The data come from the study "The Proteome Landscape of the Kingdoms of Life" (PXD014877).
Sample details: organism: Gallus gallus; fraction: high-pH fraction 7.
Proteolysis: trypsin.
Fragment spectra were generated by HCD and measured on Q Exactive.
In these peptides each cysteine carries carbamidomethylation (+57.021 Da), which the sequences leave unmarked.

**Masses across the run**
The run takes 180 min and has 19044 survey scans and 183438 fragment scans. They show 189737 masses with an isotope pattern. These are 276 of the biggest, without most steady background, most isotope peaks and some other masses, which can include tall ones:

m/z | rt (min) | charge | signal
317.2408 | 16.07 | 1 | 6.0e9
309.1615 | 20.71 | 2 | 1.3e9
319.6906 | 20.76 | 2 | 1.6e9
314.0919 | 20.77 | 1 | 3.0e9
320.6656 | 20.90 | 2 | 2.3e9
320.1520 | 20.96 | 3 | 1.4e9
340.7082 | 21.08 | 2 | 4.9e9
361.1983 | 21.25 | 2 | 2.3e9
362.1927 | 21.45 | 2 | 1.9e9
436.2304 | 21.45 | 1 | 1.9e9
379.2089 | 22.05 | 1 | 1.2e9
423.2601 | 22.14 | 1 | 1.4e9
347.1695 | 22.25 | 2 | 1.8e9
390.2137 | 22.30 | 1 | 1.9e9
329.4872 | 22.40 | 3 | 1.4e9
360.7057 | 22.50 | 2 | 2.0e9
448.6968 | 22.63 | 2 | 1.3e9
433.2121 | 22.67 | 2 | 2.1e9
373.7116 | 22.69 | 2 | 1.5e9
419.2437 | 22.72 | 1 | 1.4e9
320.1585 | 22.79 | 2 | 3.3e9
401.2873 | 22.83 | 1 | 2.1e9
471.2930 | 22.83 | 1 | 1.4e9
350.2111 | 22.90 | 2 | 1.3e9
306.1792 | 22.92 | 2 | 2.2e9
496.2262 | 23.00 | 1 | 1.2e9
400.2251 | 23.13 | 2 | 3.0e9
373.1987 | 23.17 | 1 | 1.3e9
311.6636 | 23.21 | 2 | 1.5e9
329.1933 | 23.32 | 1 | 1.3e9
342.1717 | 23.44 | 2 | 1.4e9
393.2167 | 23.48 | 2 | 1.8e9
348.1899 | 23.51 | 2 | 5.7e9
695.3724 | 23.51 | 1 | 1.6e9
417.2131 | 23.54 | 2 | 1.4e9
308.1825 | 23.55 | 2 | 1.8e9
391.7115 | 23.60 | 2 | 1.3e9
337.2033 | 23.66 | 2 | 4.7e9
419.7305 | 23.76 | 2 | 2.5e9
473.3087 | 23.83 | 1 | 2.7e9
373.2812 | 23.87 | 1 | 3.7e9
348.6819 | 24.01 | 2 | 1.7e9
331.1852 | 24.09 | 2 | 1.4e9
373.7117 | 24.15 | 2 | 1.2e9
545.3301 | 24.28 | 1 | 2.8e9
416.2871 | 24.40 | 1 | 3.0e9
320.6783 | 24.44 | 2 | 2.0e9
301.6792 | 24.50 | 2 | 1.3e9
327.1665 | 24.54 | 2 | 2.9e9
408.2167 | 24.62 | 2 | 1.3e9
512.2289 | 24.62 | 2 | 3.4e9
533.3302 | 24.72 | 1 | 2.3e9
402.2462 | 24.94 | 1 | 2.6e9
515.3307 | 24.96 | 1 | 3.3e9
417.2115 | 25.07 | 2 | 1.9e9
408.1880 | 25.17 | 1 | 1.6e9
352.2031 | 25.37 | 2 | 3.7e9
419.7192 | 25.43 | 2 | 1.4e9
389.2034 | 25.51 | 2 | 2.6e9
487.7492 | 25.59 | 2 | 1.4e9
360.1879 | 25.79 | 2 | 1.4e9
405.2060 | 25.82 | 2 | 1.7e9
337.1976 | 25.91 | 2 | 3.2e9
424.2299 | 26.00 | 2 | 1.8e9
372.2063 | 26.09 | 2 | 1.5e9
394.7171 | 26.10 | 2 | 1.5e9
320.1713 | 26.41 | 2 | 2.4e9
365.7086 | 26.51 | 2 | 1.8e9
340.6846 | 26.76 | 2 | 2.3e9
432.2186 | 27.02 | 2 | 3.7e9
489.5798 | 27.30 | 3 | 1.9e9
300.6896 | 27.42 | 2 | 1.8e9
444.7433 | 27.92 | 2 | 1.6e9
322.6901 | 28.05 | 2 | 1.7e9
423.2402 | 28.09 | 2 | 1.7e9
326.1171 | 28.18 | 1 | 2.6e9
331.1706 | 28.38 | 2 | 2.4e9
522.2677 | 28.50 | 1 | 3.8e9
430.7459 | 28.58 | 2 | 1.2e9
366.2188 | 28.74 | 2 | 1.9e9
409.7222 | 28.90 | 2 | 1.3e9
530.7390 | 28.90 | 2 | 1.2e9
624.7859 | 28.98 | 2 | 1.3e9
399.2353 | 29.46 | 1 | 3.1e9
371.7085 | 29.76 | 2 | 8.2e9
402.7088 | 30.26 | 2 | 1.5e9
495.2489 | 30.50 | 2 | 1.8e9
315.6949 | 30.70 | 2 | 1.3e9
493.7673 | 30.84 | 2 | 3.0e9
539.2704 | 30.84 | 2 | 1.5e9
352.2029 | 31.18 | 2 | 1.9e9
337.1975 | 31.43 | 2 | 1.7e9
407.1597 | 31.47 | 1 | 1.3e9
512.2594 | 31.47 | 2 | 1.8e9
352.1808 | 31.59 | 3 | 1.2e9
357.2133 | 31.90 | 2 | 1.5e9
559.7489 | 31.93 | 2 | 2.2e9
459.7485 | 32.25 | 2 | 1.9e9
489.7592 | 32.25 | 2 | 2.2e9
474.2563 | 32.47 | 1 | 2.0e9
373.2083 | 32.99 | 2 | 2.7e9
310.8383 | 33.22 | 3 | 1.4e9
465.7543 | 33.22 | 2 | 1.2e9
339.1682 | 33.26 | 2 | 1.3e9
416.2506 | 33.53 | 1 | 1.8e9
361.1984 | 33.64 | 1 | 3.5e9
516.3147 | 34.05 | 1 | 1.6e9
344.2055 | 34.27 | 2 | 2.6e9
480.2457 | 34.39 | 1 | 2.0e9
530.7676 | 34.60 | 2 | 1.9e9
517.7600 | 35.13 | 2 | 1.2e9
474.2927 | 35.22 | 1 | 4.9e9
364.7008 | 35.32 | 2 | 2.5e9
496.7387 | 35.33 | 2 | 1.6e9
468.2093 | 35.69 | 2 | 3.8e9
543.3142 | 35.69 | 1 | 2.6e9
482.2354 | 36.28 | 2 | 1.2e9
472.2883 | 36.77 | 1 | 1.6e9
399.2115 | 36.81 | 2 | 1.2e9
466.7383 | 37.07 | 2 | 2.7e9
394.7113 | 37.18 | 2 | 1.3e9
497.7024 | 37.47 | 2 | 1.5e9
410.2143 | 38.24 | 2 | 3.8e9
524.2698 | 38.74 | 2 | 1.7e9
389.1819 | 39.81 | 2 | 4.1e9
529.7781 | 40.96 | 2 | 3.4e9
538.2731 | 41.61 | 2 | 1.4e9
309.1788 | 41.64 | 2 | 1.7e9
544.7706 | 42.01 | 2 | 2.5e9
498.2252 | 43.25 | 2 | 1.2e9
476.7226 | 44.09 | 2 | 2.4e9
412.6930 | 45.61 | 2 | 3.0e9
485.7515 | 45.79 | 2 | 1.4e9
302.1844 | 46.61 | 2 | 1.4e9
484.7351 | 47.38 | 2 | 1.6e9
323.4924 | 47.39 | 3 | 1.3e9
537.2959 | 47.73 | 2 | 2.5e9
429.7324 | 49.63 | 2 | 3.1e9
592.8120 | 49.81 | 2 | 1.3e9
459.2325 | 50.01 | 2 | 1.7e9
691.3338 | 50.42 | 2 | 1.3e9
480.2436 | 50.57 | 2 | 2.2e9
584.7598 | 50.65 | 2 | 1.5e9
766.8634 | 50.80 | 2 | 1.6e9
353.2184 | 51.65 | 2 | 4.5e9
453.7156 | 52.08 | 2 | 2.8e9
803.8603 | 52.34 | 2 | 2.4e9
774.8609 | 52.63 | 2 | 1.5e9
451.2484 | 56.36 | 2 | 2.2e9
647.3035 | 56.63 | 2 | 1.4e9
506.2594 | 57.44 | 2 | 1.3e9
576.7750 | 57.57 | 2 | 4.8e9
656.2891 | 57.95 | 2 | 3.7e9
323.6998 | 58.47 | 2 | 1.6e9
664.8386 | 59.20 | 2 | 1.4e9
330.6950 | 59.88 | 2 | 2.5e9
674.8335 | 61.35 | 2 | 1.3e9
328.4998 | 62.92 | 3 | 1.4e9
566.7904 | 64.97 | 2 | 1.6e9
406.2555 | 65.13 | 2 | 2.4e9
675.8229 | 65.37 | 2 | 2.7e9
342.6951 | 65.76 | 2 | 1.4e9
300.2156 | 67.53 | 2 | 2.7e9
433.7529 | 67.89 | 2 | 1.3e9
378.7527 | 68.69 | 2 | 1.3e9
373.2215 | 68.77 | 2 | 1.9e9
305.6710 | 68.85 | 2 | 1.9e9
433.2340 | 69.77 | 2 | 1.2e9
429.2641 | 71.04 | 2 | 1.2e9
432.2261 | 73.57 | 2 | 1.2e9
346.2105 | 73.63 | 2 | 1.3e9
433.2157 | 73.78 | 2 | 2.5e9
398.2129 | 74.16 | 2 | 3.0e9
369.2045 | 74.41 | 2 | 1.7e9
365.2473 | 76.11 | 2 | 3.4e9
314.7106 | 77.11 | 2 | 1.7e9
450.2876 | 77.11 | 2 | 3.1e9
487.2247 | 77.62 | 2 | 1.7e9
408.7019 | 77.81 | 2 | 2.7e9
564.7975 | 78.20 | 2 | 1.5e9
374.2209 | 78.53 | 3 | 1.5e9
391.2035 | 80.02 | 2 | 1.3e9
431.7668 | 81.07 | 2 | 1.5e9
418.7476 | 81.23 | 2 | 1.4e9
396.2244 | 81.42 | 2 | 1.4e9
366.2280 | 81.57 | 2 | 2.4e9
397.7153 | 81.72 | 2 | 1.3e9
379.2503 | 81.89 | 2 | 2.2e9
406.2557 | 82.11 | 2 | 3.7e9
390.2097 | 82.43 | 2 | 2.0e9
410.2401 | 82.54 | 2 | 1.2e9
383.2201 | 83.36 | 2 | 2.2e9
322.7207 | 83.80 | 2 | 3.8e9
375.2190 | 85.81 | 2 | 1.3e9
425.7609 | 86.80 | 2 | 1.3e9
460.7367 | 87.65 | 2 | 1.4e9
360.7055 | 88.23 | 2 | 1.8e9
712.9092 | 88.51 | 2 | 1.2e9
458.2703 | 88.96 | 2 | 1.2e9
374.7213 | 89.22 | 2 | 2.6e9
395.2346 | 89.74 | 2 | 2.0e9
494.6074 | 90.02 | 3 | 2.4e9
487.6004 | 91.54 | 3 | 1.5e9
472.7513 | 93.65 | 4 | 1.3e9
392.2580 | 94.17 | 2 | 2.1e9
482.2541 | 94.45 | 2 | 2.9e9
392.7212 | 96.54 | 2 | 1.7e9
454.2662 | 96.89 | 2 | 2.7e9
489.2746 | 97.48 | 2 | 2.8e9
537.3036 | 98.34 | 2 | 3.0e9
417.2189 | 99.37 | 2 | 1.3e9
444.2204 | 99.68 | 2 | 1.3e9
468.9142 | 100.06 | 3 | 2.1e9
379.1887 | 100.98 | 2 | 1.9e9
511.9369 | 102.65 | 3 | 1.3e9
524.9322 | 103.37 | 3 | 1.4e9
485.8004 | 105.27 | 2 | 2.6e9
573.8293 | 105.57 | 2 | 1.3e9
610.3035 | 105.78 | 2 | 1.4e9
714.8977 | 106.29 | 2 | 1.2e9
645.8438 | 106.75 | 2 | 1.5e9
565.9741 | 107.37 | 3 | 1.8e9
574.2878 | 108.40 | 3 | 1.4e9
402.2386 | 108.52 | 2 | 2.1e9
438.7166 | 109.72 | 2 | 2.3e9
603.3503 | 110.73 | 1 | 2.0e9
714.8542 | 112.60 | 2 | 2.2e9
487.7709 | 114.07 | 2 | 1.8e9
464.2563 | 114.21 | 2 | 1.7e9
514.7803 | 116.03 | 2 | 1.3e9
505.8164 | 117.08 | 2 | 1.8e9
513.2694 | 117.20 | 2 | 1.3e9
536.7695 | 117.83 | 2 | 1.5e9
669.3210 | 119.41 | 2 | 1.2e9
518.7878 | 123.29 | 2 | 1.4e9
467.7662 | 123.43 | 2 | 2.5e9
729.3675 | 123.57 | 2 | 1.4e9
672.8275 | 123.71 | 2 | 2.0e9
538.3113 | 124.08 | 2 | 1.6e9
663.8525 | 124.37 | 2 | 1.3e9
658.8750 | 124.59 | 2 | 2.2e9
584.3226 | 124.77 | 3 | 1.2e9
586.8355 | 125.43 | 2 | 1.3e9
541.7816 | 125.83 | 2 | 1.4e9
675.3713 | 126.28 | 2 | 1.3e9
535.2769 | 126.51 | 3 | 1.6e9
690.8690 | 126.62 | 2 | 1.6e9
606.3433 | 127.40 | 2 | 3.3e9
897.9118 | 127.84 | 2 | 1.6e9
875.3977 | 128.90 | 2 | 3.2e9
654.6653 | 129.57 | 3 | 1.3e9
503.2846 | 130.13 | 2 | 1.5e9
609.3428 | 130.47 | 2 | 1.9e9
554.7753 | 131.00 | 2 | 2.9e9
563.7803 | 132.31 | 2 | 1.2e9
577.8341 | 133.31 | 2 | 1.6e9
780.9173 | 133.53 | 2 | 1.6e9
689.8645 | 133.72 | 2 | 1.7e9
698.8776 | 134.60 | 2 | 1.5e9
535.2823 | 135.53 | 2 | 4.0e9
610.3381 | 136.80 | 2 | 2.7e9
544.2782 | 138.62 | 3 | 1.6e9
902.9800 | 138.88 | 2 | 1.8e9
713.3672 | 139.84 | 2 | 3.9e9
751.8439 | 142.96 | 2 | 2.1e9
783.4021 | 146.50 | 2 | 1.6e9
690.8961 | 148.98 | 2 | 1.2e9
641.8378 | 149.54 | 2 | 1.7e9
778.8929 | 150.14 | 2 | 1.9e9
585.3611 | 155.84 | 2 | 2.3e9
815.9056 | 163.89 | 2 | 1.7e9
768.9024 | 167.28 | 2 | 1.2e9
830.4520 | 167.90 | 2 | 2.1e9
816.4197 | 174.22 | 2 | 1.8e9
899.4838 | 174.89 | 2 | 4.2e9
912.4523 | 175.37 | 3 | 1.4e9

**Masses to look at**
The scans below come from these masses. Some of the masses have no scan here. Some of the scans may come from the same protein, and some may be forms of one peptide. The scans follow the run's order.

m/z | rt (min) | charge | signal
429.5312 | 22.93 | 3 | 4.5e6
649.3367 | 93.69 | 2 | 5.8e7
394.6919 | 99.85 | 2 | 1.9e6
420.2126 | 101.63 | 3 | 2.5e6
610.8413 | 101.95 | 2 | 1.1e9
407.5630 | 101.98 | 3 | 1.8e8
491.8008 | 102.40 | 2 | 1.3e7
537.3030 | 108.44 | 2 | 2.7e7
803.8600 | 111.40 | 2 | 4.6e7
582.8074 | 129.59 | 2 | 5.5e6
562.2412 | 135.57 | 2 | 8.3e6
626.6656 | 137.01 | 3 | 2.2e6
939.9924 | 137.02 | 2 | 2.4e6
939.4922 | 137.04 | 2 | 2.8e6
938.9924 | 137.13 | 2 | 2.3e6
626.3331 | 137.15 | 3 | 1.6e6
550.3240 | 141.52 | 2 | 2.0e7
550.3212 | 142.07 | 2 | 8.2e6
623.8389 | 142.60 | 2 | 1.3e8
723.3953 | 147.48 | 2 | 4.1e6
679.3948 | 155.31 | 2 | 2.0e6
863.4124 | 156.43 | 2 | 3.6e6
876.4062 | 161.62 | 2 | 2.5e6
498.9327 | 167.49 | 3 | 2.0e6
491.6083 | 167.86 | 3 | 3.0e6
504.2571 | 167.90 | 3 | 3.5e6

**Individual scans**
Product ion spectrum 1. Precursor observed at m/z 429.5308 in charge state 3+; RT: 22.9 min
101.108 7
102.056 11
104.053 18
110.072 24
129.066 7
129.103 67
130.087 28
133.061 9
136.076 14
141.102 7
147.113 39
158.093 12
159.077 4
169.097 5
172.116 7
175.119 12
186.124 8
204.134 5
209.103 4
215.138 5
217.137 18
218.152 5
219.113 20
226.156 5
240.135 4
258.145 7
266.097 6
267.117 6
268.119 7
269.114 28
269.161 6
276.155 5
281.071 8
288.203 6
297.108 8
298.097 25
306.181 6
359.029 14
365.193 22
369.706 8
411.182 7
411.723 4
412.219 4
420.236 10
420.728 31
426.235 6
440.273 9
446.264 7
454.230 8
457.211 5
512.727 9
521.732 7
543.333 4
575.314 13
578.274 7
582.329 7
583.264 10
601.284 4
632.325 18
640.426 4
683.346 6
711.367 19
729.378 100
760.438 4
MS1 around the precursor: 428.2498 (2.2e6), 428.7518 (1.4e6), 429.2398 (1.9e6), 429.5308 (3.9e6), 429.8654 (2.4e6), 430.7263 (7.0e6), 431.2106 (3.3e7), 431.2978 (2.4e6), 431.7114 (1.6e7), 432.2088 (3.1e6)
Likeliest peptide: MLENEDDHRK [firm, 99%]
Protein: Exonuclease 3'-5' domain containing 3 (EXD3, A0A8V1AIT1)
What each peak is: 101.108 [Imm-K], 102.056 [Imm-E], 104.053 [Imm-M], 110.072 [Imm-H], 129.103 [y1-H2O], 130.087 [y1-NH3], 147.113 [y1], 217.137 [a2], 440.273 [y3], 457.211 [y7++], 512.727 [y8-H2O++], 521.732 [y8++], 578.274 [y9++]
Probably co-isolated: KPGEGLEK, 2+, precursor 429.24. Ions: 226.156 [b2], 276.155 [y2], 412.219 [b4], 446.264 [y4], 582.329 [b6], 632.325 [y6], 711.367 [b7], 729.378 [y7]

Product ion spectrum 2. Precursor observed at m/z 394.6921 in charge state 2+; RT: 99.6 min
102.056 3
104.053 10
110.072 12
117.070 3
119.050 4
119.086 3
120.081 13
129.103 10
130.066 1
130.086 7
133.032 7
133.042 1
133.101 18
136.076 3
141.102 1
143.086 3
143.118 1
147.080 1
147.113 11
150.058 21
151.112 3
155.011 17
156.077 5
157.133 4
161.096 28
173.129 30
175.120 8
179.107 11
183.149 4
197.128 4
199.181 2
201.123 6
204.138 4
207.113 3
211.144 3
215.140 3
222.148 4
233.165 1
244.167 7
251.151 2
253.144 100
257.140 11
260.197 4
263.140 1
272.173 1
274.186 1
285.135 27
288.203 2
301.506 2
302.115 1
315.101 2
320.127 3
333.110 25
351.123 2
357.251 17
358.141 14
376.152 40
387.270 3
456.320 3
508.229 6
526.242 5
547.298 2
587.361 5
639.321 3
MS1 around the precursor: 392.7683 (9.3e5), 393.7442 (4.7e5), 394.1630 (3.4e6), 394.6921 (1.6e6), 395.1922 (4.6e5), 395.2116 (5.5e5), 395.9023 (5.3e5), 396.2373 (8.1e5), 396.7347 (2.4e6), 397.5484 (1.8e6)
Likeliest peptide: unassigned

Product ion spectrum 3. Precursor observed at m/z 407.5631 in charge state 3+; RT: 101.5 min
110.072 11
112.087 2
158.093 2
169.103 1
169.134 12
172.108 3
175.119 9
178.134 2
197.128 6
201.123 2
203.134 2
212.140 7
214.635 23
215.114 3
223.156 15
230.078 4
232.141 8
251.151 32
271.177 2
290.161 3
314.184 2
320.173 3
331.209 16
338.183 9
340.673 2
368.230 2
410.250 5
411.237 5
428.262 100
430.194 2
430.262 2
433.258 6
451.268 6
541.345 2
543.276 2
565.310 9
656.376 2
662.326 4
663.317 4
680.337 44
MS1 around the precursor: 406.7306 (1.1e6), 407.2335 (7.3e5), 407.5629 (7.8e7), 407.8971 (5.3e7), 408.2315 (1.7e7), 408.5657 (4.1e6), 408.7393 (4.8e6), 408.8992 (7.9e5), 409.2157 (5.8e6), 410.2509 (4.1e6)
Likeliest peptide: HLSINDLPVGR [firm, 99%]
Protein: Thioredoxin-dependent peroxide reductase, mitochondrial (PRDX3, A0A8V0XEE4)
What each peak is: 110.072 [Imm-H], 112.087 [Imm-R-NH3], 158.093 [y1-NH3], 169.134 [int(PV-CO)], 175.119 [y1], 197.128 [int(PV)], 201.123 [int(LS)], 214.635 [y4++], 215.114 [y2-NH3], 223.156 [a2], 230.078 [int(ND)], 232.141 [y2], 251.151 [b2], 271.177 [y5++], 314.184 [y3-NH3], 320.173 [b3-H2O], 331.209 [y3], 338.183 [b3], 340.673 [b6++], 410.250 [y4-H2O], 411.237 [y4-NH3], 428.262 [y4], 430.194 [int(SIND)], 433.258 [b4-H2O], 451.268 [b4], 541.345 [y5], 565.310 [b5], 656.376 [y6], 662.326 [b6-H2O], 663.317 [b6-NH3], 680.337 [b6]

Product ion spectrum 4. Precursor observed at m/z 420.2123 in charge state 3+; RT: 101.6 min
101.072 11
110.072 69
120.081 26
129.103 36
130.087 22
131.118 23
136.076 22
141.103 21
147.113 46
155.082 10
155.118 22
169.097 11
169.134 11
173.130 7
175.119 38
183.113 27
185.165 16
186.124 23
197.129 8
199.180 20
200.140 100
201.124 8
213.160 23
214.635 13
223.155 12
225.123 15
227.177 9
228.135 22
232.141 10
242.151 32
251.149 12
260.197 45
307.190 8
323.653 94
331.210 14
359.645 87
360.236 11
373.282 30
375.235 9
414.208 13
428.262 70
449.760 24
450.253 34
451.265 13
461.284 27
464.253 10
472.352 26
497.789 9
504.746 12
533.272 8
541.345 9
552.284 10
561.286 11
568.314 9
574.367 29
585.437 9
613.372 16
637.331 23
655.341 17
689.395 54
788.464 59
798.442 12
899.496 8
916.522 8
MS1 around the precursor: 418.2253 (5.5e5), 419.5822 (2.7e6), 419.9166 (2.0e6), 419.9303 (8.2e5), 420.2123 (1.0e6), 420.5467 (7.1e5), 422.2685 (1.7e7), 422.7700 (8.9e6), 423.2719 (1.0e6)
Relative to scan 3, the neutral mass is about 37.95 Da heavier. The peaks in common include that scan's b2, b4, y1, y2, y3, y4, y4++ and y5. Moved by the same mass, divided by the ion's charge: scan 3's b6++ to 359.645.
Likeliest peptide: HLSINDLPVGR plus a calcium ion in place of two protons (+37.947 Da), site not determined [good, 90%]
Protein: Thioredoxin-dependent peroxide reductase, mitochondrial (PRDX3, A0A8V0XEE4)
What each peak is: 110.072 [Imm-H], 175.119 [y1], 214.635 [y4++], 223.155 [a2], 232.141 [y2], 251.149 [b2], 331.210 [y3], 359.645 [b6++], 414.208 [p-H2O+++], 428.262 [y4], 451.265 [b4], 504.746 [y9++], 541.345 [y5], 552.284 [y10-H2O++], 561.286 [y10++]

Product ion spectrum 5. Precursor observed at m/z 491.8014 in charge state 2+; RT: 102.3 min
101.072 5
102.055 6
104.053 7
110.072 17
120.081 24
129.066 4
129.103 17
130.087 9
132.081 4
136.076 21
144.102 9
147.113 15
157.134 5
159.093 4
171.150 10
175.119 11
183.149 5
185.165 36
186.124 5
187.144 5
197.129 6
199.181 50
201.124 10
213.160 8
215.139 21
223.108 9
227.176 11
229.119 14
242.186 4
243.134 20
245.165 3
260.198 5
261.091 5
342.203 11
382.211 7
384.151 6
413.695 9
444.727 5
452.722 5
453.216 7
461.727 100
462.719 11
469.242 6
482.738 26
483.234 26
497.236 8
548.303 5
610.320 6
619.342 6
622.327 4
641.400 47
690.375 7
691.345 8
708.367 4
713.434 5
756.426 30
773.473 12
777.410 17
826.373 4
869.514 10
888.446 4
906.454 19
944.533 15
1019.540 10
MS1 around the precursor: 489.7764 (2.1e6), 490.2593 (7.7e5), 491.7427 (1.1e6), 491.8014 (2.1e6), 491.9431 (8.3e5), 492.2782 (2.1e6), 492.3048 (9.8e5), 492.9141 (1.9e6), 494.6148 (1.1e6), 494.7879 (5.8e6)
Likeliest peptide: IIDPNGIIK [firm, 99%]
Protein: Thioredoxin-dependent peroxide reductase, mitochondrial (PRDX3, A0A8V0XEE4)
What each peak is: 129.103 [y1-H2O], 130.087 [y1-NH3], 147.113 [y1], 199.181 [a2], 227.176 [b2], 242.186 [y2-H2O], 260.198 [y2], 342.203 [b3], 382.211 [int(PNGI)], 384.151 [int(DPNG)], 610.320 [b6], 641.400 [y6], 756.426 [y7], 869.514 [y8]

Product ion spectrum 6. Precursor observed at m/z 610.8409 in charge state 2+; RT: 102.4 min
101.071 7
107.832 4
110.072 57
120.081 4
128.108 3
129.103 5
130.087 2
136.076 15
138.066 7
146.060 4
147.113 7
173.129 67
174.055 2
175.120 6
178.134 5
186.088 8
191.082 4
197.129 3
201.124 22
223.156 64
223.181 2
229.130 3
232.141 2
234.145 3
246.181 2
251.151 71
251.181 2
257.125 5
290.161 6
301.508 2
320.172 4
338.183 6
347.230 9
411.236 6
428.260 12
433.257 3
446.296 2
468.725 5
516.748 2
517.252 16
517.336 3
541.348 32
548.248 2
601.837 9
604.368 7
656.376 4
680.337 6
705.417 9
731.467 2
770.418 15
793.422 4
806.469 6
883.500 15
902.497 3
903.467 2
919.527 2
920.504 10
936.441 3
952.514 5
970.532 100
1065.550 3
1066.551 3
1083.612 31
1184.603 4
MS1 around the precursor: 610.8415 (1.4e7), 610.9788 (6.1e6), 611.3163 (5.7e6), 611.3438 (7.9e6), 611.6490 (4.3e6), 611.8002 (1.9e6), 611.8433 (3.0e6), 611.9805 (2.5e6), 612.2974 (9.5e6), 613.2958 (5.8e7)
Same neutral mass as scan 3, in a different charge state. The peaks in common include that scan's b2, b3, b6, y1, y2, y4, y5 and y6.
Likeliest peptide: HLSINDLPVGR [firm, 99%]
Protein: Thioredoxin-dependent peroxide reductase, mitochondrial (PRDX3, A0A8V0XEE4)
What each peak is: 110.072 [Imm-H], 173.129 [int(LS-CO)], 175.120 [y1], 197.129 [int(PV)], 201.124 [int(LS)], 223.156 [a2], 232.141 [y2], 251.151 [b2], 320.172 [b3-H2O], 338.183 [b3], 411.236 [y4-NH3], 428.260 [y4], 433.257 [b4-H2O], 541.348 [y5], 601.837 [p-H2O++], 656.376 [y6], 680.337 [b6], 770.418 [y7], 793.422 [b7], 883.500 [y8], 952.514 [y9-H2O], 970.532 [y9], 1083.612 [y10]

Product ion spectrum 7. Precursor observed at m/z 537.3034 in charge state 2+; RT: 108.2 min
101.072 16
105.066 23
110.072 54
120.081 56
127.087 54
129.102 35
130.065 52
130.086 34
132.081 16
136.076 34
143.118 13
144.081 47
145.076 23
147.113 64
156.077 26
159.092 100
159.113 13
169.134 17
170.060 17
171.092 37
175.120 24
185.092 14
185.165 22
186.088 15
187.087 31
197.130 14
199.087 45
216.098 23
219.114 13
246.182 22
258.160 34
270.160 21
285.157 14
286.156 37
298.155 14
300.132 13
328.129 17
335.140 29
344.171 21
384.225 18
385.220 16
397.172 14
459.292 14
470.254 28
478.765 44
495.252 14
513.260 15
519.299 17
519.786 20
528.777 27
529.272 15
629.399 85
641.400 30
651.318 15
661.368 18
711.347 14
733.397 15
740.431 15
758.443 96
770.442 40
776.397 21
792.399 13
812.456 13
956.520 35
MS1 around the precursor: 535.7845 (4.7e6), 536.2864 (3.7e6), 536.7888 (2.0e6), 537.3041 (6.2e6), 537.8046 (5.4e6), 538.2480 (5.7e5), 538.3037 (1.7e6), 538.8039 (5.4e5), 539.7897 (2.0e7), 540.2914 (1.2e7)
Likeliest peptide: unassigned

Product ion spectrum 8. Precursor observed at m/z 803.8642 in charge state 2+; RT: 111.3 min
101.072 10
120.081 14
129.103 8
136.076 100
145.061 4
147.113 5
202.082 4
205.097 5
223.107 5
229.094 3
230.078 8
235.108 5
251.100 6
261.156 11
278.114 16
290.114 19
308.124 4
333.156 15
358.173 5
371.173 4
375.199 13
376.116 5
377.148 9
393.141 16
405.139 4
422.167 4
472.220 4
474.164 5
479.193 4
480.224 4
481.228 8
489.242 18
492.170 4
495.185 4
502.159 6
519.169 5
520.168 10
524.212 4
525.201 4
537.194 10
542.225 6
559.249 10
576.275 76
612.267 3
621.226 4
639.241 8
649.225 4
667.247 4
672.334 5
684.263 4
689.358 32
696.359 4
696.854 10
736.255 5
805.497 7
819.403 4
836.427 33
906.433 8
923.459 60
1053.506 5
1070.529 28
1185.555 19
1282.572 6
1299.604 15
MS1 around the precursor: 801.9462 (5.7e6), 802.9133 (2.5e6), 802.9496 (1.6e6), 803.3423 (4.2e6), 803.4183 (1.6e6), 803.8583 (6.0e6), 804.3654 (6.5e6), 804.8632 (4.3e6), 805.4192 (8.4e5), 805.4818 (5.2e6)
Likeliest peptide: GSYNDFSFISNNNK [firm, 99%]
Protein: Phosphatidylserine decarboxylase proenzyme, mitochondrial (PISD, A0A8V0ZTP0)
What each peak is: 120.081 [Imm-F], 129.103 [y1-H2O], 136.076 [Imm-Y], 145.061 [b2], 147.113 [y1], 202.082 [int(SN)], 229.094 [int(NN)], 230.078 [int(ND)], 235.108 [int(FS)], 261.156 [y2], 278.114 [int(YN)], 290.114 [b3-H2O], 308.124 [b3], 358.173 [y3-NH3], 375.199 [y3], 377.148 [int(NDF)], 393.141 [int(YND)], 405.139 [b4-NH3], 422.167 [b4], 472.220 [y4-NH3], 489.242 [y4], 520.168 [b5-NH3], 537.194 [b5], 559.249 [y5-NH3], 576.275 [y5], 672.334 [y6-NH3], 684.263 [b6], 689.358 [y6], 819.403 [y7-NH3], 836.427 [y7], 906.433 [y8-NH3], 923.459 [y8], 1053.506 [y9-NH3], 1070.529 [y9], 1185.555 [y10], 1282.572 [y11-NH3], 1299.604 [y11]

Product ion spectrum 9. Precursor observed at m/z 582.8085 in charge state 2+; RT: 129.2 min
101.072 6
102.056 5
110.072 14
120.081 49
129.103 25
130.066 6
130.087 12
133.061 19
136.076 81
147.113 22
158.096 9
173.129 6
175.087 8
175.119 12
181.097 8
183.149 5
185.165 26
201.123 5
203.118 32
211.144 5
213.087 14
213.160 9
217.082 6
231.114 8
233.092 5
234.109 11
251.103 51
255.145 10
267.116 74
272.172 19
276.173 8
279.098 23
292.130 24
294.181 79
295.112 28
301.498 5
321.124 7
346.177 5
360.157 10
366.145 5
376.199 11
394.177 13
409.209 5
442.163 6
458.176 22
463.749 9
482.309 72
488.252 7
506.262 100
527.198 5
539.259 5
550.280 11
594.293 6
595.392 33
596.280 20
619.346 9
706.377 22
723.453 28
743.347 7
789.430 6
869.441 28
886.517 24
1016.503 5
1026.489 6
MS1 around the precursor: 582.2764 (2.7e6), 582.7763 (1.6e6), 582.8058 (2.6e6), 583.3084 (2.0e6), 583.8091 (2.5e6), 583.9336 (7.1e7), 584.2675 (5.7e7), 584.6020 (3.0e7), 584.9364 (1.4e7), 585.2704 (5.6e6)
Likeliest peptide: DYYQLPIPR [good, 90%]
Protein: Exonuclease 3'-5' domain containing 3 (EXD3, A0A8V1AIT1)
What each peak is: 101.072 [Imm-Q], 136.076 [Imm-Y], 175.119 [y1], 251.103 [a2], 255.145 [y2-NH3], 272.172 [y2], 279.098 [b2], 442.163 [b3], 482.309 [y4], 595.392 [y5], 723.453 [y6], 886.517 [y7]

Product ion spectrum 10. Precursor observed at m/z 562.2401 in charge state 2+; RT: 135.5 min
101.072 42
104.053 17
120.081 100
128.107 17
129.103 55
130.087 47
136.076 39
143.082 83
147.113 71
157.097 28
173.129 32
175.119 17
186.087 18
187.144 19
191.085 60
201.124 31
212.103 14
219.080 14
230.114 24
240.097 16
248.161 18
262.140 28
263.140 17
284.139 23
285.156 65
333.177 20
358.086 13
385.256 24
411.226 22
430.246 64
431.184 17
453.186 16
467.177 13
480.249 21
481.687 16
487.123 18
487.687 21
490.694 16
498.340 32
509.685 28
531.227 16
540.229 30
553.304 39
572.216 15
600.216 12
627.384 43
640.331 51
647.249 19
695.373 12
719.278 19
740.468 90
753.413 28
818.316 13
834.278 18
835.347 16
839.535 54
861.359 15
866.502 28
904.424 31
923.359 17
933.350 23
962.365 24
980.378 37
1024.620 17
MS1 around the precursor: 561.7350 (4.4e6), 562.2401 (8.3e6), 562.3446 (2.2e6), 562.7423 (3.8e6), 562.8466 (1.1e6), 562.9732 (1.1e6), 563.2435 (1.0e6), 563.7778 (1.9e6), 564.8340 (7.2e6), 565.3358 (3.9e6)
Likeliest peptide: unidentified
A peptide near this m/z would explain some peaks: VGQVLELPLR, 2+, precursor 562.35. Ions: 157.097 [b2], 175.119 [y1], 285.156 [b3], 385.256 [y3], 498.340 [y4], 627.384 [y5], 740.468 [y6], 839.535 [y7], 1024.620 [y9]

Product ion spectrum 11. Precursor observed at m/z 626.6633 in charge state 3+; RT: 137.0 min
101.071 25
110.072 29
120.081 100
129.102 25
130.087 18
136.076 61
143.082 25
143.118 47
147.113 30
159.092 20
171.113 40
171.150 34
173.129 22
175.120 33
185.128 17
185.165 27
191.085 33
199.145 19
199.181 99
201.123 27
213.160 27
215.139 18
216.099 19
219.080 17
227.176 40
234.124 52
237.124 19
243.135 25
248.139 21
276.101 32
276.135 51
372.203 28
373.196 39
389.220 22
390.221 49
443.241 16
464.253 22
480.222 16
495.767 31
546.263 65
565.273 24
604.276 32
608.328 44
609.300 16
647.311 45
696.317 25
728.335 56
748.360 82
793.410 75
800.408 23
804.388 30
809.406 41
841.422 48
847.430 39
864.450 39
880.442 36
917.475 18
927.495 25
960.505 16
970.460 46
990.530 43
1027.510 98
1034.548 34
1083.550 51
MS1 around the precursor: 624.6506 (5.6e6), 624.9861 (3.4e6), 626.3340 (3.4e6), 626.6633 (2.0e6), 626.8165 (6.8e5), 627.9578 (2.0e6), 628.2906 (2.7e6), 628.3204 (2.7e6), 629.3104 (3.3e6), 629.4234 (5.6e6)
Likeliest peptide: VVSQFQDILVTTGGEQR as its M+1 isotope [firm, 99%]
Protein: Exonuclease 3'-5' domain containing 3 (EXD3, A0A8V1AIT1)
What each peak is: 101.071 [Imm-Q], 120.081 [Imm-F], 171.150 [a2], 175.120 [y1], 199.145 [b2], 216.099 [int(TGG)], 546.263 [y5], 647.311 [y6], 748.360 [y7], 804.388 [b7], 847.430 [y8], 917.475 [b8], 960.505 [y9]

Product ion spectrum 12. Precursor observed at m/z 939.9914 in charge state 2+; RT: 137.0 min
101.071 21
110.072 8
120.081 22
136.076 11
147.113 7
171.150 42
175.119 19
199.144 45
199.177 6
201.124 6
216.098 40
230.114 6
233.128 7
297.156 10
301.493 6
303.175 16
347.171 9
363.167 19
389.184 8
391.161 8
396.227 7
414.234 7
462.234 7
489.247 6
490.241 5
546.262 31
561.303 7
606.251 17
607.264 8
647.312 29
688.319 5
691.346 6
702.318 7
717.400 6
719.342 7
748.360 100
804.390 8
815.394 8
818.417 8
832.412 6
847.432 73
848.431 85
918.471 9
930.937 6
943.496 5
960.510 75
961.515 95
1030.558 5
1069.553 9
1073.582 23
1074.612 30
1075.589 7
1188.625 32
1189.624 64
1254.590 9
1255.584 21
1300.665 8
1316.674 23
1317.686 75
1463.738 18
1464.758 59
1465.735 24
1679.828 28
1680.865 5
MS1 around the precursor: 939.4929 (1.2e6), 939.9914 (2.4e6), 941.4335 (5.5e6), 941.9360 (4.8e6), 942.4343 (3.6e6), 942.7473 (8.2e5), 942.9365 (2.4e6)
Likeliest peptide: VVSQFQDILVTTGGEQR as its M+2 isotope [firm, 98%]
Protein: Exonuclease 3'-5' domain containing 3 (EXD3, A0A8V1AIT1)
What each peak is: 101.071 [Imm-Q], 120.081 [Imm-F], 171.150 [a2], 175.119 [y1], 199.144 [b2], 201.124 [int(VT)], 216.098 [int(SQ)], 303.175 [y2], 363.167 [int(SQF)], 391.161 [int(FQD)], 396.227 [b4-H2O], 414.234 [b4], 462.234 [int(VSQF)], 489.247 [y4], 546.262 [y5], 561.303 [b5], 647.312 [y6], 748.360 [y7], 804.390 [b7], 847.432 [y8], 848.431 [y8 iso1], 943.496 [y9-NH3], 960.510 [y9], 961.515 [y9 iso1], 1030.558 [b9], 1188.625 [y11], 1189.624 [y11 iso1], 1316.674 [y12], 1317.686 [y12 iso1], 1463.738 [y13]

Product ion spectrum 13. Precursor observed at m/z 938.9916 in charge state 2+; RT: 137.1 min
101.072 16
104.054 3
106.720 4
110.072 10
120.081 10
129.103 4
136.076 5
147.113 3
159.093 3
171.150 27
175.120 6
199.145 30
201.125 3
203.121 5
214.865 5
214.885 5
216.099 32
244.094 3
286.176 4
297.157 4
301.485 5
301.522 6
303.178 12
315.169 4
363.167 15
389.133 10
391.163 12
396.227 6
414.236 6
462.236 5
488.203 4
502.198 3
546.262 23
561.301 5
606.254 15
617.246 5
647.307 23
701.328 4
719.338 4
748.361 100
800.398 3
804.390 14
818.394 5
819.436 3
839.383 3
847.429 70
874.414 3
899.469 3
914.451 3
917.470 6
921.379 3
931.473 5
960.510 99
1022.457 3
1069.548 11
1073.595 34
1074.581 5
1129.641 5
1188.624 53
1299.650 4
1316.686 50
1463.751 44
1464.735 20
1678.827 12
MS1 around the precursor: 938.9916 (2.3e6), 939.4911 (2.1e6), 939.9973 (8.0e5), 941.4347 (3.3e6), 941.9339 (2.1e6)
Likeliest peptide: VVSQFQDILVTTGGEQR [firm, 99%]
Protein: Exonuclease 3'-5' domain containing 3 (EXD3, A0A8V1AIT1)
What each peak is: 101.072 [Imm-Q], 120.081 [Imm-F], 171.150 [a2], 175.120 [y1], 199.145 [b2], 201.125 [int(VT)], 216.099 [int(SQ)], 244.094 [int(QD)], 286.176 [b3], 297.157 [int(VSQ-H2O)], 303.178 [y2], 315.169 [int(VSQ)], 363.167 [int(SQF)], 391.163 [int(FQD)], 396.227 [b4-H2O], 414.236 [b4], 462.236 [int(VSQF)], 546.262 [y5], 561.301 [b5], 647.307 [y6], 748.361 [y7], 804.390 [b7], 847.429 [y8], 899.469 [b8-H2O], 917.470 [b8], 960.510 [y9], 1073.595 [y10], 1129.641 [b10], 1188.624 [y11], 1299.650 [y12-NH3], 1316.686 [y12], 1463.751 [y13], 1678.827 [y15]

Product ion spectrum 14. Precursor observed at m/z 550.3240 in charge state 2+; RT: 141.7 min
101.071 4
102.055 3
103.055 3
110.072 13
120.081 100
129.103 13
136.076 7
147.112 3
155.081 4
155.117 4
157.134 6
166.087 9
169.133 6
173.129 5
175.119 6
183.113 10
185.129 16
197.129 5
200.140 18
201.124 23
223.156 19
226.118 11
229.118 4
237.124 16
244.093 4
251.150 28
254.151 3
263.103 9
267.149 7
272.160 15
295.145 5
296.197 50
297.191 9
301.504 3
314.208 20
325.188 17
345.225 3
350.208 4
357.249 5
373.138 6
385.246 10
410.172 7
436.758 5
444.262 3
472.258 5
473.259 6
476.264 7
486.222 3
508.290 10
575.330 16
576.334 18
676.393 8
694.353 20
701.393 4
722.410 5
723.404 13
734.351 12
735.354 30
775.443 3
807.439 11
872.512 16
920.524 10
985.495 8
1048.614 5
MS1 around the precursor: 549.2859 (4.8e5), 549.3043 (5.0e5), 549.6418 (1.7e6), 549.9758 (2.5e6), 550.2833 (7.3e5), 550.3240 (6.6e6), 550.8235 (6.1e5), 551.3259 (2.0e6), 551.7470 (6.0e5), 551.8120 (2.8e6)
Likeliest peptide: NIPVLSDLTK [tentative, 60%]
Protein: Thioredoxin-dependent peroxide reductase, mitochondrial (PRDX3, A0A8V0XEE4), if the peptide is right
What each peak is: 129.103 [y1-H2O], 147.112 [y1], 200.140 [a2], 297.191 [a3], 325.188 [b3], 436.758 [y8++], 476.264 [y4], 676.393 [y6], 775.443 [y7], 872.512 [y8]

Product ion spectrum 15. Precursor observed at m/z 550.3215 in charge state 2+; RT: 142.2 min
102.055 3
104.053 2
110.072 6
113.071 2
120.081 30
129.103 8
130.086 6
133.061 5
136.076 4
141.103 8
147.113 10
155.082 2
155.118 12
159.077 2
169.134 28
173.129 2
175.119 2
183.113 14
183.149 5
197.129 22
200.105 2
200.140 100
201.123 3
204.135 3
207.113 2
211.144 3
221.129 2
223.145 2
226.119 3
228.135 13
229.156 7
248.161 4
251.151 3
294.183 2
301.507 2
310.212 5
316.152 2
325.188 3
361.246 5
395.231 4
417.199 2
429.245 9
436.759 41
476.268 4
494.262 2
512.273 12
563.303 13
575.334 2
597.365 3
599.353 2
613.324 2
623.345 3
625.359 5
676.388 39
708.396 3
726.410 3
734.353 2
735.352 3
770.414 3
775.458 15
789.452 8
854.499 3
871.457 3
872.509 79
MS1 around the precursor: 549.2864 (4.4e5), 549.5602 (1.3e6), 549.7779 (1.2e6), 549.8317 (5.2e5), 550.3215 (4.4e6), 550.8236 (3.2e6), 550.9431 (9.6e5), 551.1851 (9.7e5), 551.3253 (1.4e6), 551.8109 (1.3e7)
Likeliest peptide: NIPVLSDLTK [firm, 99%]
Protein: Thioredoxin-dependent peroxide reductase, mitochondrial (PRDX3, A0A8V0XEE4)
What each peak is: 129.103 [y1-H2O], 130.086 [y1-NH3], 147.113 [y1], 169.134 [int(PV-CO)], 173.129 [int(LS-CO)], 183.113 [int(LS-H2O)], 183.149 [int(IP-CO)], 197.129 [int(PV)], 200.140 [a2], 201.123 [int(LS)], 211.144 [int(IP)], 228.135 [b2], 248.161 [y2], 310.212 [int(IPV)], 316.152 [int(LSD)], 325.188 [b3], 361.246 [y3], 417.199 [int(SDLT)], 436.759 [y8++], 476.268 [y4], 512.273 [int(PVLSD)], 563.303 [y5], 625.359 [int(PVLSDL)], 676.388 [y6], 775.458 [y7], 854.499 [y8-H2O], 872.509 [y8]

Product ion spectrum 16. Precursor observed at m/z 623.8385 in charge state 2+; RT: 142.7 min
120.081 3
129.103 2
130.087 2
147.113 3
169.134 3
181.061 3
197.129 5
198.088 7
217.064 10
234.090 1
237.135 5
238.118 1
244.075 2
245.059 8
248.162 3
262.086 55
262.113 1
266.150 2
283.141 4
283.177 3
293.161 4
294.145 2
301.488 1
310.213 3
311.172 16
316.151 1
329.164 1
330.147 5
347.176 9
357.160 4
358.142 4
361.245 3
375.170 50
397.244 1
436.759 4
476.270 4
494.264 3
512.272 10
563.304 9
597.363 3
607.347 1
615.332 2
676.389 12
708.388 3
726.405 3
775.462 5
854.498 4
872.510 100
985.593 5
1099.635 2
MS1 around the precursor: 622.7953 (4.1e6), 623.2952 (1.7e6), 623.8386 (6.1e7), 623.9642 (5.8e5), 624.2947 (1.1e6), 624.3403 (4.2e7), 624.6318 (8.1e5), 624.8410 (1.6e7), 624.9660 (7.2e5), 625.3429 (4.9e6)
Compared with scan 15, the neutral mass is about 147.03 Da heavier. Shared peaks include scan 15's y2, y3, y4, y5, y6, y7, y8 and y8++. Moved by the same mass: scan 15's b2 to 375.170 (b3 here).
Likeliest peptide: M[Oxidation]NIPVLSDLTK [firm, 99%]
Protein: Thioredoxin-dependent peroxide reductase, mitochondrial (PRDX3, A0A8V0XEE4)
What each peak is: 129.103 [y1-H2O], 130.087 [y1-NH3], 147.113 [y1], 169.134 [int(PV-CO)], 197.129 [int(PV)], 198.088 [b2-CH4SO], 234.090 [a2], 244.075 [b2-H2O], 245.059 [b2-NH3], 248.162 [y2], 262.086 [b2], 310.213 [int(IPV)], 311.172 [b3-CH4SO], 316.151 [int(LSD)], 347.176 [a3], 357.160 [b3-H2O], 358.142 [b3-NH3], 361.245 [y3], 375.170 [b3], 397.244 [int(PVLS)], 436.759 [y8++], 476.270 [y4], 512.272 [int(PVLSD)], 563.304 [y5], 615.332 [p-NH3++], 676.389 [y6], 775.462 [y7], 854.498 [y8-H2O], 872.510 [y8], 985.593 [y9], 1099.635 [y10]

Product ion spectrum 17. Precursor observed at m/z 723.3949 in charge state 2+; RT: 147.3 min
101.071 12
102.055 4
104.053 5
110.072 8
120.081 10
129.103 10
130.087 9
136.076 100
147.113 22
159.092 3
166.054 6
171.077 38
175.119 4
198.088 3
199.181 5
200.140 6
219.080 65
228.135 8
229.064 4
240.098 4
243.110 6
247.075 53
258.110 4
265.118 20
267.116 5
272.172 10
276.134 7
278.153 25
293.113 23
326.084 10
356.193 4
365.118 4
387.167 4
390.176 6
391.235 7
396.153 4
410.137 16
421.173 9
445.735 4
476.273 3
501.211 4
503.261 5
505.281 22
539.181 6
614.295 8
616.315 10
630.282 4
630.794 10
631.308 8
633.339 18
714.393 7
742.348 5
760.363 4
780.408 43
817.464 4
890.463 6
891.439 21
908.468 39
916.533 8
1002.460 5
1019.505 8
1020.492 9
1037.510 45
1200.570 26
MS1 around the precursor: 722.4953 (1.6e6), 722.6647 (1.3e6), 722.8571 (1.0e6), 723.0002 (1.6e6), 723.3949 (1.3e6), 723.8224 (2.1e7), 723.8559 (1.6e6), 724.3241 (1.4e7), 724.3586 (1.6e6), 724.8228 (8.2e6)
Likeliest peptide: QSQSVVDLLTIDK [speculative, 35%] / TAVSEKMLRPTGR [speculative, 5%]
Protein: Exonuclease 3'-5' domain containing 3 (EXD3, A0A8V1AIT1), if the peptide is right
What each peak is, assuming the first: 101.071 [a1], 129.103 [y1-H2O], 130.087 [y1-NH3], 147.113 [y1], 198.088 [b2-H2O], 476.273 [y4], 714.393 [p-H2O++], 817.464 [y7], 916.533 [y8]

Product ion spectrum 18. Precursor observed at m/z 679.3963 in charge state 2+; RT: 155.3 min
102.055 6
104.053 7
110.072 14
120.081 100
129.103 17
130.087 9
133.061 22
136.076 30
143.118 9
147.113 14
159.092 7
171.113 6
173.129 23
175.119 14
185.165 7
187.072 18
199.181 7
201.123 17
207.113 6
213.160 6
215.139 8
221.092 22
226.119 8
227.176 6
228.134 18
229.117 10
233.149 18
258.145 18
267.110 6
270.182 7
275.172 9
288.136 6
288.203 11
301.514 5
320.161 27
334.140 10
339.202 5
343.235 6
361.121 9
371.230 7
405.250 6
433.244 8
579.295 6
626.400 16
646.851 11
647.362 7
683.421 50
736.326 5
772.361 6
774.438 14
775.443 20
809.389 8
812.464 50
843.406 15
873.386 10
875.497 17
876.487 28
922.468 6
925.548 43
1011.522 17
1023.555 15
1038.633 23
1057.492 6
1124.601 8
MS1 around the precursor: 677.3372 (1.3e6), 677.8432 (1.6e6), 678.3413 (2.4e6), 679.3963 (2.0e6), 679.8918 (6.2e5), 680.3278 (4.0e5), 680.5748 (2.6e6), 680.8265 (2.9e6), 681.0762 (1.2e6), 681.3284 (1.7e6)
Likeliest peptide: YGVLLEGPGIALR [good, 90%] / YGVLLEGPGLALR [speculative, 10%]
Protein: Thioredoxin-dependent peroxide reductase, mitochondrial (PRDX3, A0A8V0XEE4)
What each peak is, assuming the first: 102.055 [Imm-E], 136.076 [Imm-Y], 175.119 [y1], 221.092 [b2], 270.182 [int(GVL)], 288.203 [y2], 320.161 [b3], 339.202 [int(PGIA)], 405.250 [a4], 433.244 [b4], 626.400 [y6], 683.421 [y7], 812.464 [y8], 925.548 [y9], 1038.633 [y10]

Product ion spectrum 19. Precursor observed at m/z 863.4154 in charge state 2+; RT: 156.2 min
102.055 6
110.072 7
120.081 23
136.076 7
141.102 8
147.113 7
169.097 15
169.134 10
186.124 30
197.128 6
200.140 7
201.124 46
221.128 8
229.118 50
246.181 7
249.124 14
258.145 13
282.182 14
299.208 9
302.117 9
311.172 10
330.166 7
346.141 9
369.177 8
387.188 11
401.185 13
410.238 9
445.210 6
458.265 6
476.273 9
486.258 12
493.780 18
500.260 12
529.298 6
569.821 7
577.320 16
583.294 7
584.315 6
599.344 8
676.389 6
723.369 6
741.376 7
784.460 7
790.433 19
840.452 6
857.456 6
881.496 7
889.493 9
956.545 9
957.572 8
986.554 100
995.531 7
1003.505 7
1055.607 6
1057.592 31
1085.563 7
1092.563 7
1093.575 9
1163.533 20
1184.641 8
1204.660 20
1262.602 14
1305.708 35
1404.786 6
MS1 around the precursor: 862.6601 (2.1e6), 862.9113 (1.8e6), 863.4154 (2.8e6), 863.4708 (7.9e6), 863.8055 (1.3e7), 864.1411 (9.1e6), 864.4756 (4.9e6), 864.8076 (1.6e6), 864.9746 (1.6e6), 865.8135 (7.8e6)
Likeliest peptide: EFSVVCDNMLQGLGR as its M+1 isotope [tentative, 60%]
Protein: Exonuclease 3'-5' domain containing 3 (EXD3, A0A8V1AIT1), if the peptide is right
What each peak is: 102.055 [a1], 120.081 [Imm-F], 249.124 [a2], 346.141 [b3-H2O], 445.210 [b4-H2O], 1003.505 [y9], 1163.533 [y10], 1262.602 [y11]

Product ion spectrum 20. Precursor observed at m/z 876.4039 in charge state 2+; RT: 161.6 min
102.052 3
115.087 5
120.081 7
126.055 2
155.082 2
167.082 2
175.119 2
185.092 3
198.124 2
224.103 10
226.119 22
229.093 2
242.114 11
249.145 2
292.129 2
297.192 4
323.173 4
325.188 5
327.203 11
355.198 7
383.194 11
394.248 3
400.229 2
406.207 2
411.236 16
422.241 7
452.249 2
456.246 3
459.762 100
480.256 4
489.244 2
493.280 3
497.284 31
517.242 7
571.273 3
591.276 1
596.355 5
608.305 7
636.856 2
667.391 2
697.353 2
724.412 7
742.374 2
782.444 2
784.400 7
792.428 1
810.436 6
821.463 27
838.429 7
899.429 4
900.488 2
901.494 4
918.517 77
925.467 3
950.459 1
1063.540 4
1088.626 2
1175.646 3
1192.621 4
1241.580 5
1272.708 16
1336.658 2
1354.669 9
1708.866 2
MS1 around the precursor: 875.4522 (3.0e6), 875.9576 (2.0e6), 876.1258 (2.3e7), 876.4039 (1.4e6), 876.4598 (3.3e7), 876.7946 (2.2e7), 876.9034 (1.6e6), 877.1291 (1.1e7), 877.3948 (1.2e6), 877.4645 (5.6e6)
Likeliest peptide: not identified
A peptide near this m/z would explain some peaks: SGFPQPGIDPSTGLPSGLPPGAVPPGAR, 3+, precursor 876.13. Ions: 175.119 [y1], 292.129 [b3], 400.229 [y4], 497.284 [y5], 517.242 [b5], 596.355 [y6], 667.391 [y7], 724.412 [y8], 784.400 [b8], 821.463 [y9], 899.429 [b9], 918.517 [y10], 1088.626 [y12], 1175.646 [y13], 1241.580 [b13], 1272.708 [y14], 1354.669 [b14]

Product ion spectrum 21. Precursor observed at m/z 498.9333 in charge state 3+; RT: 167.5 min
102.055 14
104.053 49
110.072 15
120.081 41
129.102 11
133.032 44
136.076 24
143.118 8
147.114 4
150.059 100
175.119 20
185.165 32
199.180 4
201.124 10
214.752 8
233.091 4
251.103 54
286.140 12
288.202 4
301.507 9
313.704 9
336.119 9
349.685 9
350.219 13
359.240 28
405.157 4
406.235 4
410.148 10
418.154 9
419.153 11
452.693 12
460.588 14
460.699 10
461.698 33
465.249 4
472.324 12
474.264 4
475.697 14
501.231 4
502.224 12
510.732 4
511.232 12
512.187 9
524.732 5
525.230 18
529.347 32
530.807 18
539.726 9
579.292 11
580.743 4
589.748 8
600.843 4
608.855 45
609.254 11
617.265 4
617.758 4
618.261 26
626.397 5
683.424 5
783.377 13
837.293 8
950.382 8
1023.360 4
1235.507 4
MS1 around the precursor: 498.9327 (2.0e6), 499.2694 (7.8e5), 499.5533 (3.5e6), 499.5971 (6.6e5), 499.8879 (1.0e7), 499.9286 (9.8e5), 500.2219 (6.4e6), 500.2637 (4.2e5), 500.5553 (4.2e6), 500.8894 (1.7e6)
Relative to scan 18, this peptide measures about 137.00 Da heavier. The peaks in common include that scan's y1, y2, y6 and y7.
Likeliest peptide: DYGVLLEGPGIALR with a sodium ion in place of a proton (+21.982 Da); the site is not settled [fair, 80%] / DYGVLLEGPGLALR plus a sodium ion in place of a proton (+21.982 Da), site not determined [speculative, 10%]
Protein: Thioredoxin-dependent peroxide reductase, mitochondrial (PRDX3, A0A8V0XEE4)
What each peak is, assuming the first: 136.076 [Imm-Y], 175.119 [y1], 251.103 [a2], 288.202 [y2], 313.704 [y6++], 336.119 [b3], 359.240 [y3], 472.324 [y4], 474.264 [y9++], 529.347 [y5], 530.807 [y10++], 608.855 [y12++], 626.397 [y6], 683.424 [y7]

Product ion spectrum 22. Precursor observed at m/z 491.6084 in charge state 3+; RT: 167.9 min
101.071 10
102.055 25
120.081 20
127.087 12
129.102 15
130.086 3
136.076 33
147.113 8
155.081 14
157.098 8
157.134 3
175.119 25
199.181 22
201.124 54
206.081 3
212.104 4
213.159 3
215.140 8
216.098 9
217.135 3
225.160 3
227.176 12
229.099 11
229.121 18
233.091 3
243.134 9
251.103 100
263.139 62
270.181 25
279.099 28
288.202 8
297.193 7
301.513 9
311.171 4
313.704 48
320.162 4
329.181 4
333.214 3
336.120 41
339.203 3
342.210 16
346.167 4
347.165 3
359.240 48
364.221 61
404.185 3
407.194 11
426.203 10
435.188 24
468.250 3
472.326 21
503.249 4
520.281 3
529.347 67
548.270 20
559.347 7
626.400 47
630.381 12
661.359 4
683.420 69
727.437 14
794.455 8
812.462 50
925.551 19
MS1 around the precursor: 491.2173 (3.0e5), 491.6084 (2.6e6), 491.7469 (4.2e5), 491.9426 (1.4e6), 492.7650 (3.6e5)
Against scan 18, the neutral mass is about 115.03 Da heavier. Shared peaks include scan 18's y1, y2, y6, y7, y8 and y9. Moved by the same mass: that scan's b2 to 336.120 (b3 here), b3 to 435.188 (b4 here), b4 to 548.270 (b5 here).
Likeliest peptide: DYGVLLEGPGIALR [good, 95%]
Protein: Thioredoxin-dependent peroxide reductase, mitochondrial (PRDX3, A0A8V0XEE4)
What each peak is: 102.055 [Imm-E], 127.087 [int(GP-CO)], 129.102 [int(GV-CO)], 136.076 [Imm-Y], 155.081 [int(GP)], 157.098 [int(GV)], 175.119 [y1], 199.181 [int(LL-CO)], 212.104 [int(GPG)], 213.159 [int(VL)], 215.140 [int(LE-CO)], 227.176 [int(LL)], 243.134 [int(LE)], 251.103 [a2], 270.181 [int(GVL)], 279.099 [b2], 288.202 [y2], 313.704 [y6++], 320.162 [int(YGV)], 336.120 [b3], 339.203 [int(PGIA)], 342.210 [y7++], 359.240 [y3], 407.194 [a4], 435.188 [b4], 472.326 [y4], 520.281 [a5], 529.347 [y5], 548.270 [b5], 626.400 [y6], 661.359 [b6], 683.420 [y7], 794.455 [y8-H2O], 812.462 [y8], 925.551 [y9]

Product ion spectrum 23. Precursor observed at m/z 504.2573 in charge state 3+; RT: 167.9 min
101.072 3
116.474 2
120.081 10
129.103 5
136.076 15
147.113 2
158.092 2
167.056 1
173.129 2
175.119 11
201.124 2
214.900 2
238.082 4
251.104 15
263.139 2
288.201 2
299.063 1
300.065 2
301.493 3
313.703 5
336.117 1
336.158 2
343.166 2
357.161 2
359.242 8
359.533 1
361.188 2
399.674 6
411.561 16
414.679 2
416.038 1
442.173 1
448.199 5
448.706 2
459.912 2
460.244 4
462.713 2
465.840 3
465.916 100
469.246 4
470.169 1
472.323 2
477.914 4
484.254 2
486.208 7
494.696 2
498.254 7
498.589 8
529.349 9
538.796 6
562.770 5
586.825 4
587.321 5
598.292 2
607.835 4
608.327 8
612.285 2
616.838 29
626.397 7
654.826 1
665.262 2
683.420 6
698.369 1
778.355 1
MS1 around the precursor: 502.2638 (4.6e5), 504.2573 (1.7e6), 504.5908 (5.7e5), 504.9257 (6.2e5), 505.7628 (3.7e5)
Relative to scan 22, the neutral mass is about 37.95 Da heavier. Shared peaks include that scan's y1, y2, y3, y4, y5, y6, y6++ and y7.
Likeliest peptide: DYGVLLEGPGIALR plus a calcium ion in place of two protons (+37.947 Da), site not determined [fair, 80%] / DYGVLLEGPGLALR, carrying a calcium ion in place of two protons (+37.947 Da) at an undetermined site [speculative, 10%]
Protein: Thioredoxin-dependent peroxide reductase, mitochondrial (PRDX3, A0A8V0XEE4)
What each peak is, assuming the first: 136.076 [Imm-Y], 158.092 [y1-NH3], 175.119 [y1], 251.104 [a2], 288.201 [y2], 313.703 [y6++], 336.117 [b3], 359.242 [y3], 411.561 [y12+++], 465.916 [y13+++], 472.323 [y4], 498.254 [p-H2O+++], 498.589 [p-NH3+++], 529.349 [y5], 538.796 [y10++], 607.835 [y12-H2O++], 608.327 [y12-NH3++], 616.838 [y12++], 626.397 [y6], 683.420 [y7], 698.369 [y13++]

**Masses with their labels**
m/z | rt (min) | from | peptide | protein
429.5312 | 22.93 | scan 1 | MLENEDDHRK | EXD3
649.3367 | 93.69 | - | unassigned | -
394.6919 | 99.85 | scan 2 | unassigned | -
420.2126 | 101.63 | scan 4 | HLSINDLPVGR plus a calcium ion in place of two protons (+37.947 Da), site not determined | PRDX3
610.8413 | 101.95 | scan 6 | HLSINDLPVGR | PRDX3
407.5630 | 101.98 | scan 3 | HLSINDLPVGR | PRDX3
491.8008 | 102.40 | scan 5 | IIDPNGIIK | PRDX3
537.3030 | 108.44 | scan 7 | unassigned | -
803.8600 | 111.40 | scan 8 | GSYNDFSFISNNNK | PISD
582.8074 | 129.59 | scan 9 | DYYQLPIPR | EXD3
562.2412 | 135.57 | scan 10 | unassigned | -
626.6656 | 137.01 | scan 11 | VVSQFQDILVTTGGEQR as its M+1 isotope | EXD3
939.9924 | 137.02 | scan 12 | VVSQFQDILVTTGGEQR as its M+2 isotope | EXD3
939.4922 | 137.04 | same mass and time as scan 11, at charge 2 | VVSQFQDILVTTGGEQR as its M+1 isotope | EXD3
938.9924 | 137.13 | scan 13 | VVSQFQDILVTTGGEQR | EXD3
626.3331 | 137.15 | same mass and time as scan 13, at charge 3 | VVSQFQDILVTTGGEQR | EXD3
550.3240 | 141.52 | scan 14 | NIPVLSDLTK (uncertain) | PRDX3, if the peptide is right
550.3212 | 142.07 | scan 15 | NIPVLSDLTK | PRDX3
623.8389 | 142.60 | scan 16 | M[Oxidation]NIPVLSDLTK | PRDX3
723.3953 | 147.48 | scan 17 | QSQSVVDLLTIDK (only a guess) | EXD3, if the peptide is right
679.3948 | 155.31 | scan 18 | YGVLLEGPGIALR | PRDX3
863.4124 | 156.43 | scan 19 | EFSVVCDNMLQGLGR as its M+1 isotope (uncertain) | EXD3, if the peptide is right
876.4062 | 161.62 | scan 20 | unassigned | -
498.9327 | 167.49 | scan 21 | DYGVLLEGPGIALR + a sodium ion in place of a proton (+21.982 Da) (site open) (I or L uncertain) | PRDX3
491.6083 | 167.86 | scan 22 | DYGVLLEGPGIALR | PRDX3
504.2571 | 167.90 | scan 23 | DYGVLLEGPGIALR with a calcium ion in place of two protons (+37.947 Da); the site is not settled (I or L uncertain) | PRDX3

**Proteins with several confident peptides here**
- Scans 1, 9, 11, 12 and 13: 3 peptides of Exonuclease 3'-5' domain containing 3 (EXD3, A0A8V1AIT1). These scans cover residues 356-364, 664-673 and 852-868 of its 873 residues. Scans 17 and 19 may belong here too.
- Scans 3, 4, 5, 6, 15, 16, 18, 21, 22 and 23: 6 peptides of Thioredoxin-dependent peroxide reductase, mitochondrial (PRDX3, A0A8V0XEE4). These scans cover residues 186-196, 201-214 and 218-237 of its 286 residues. Scan 14 may belong here too.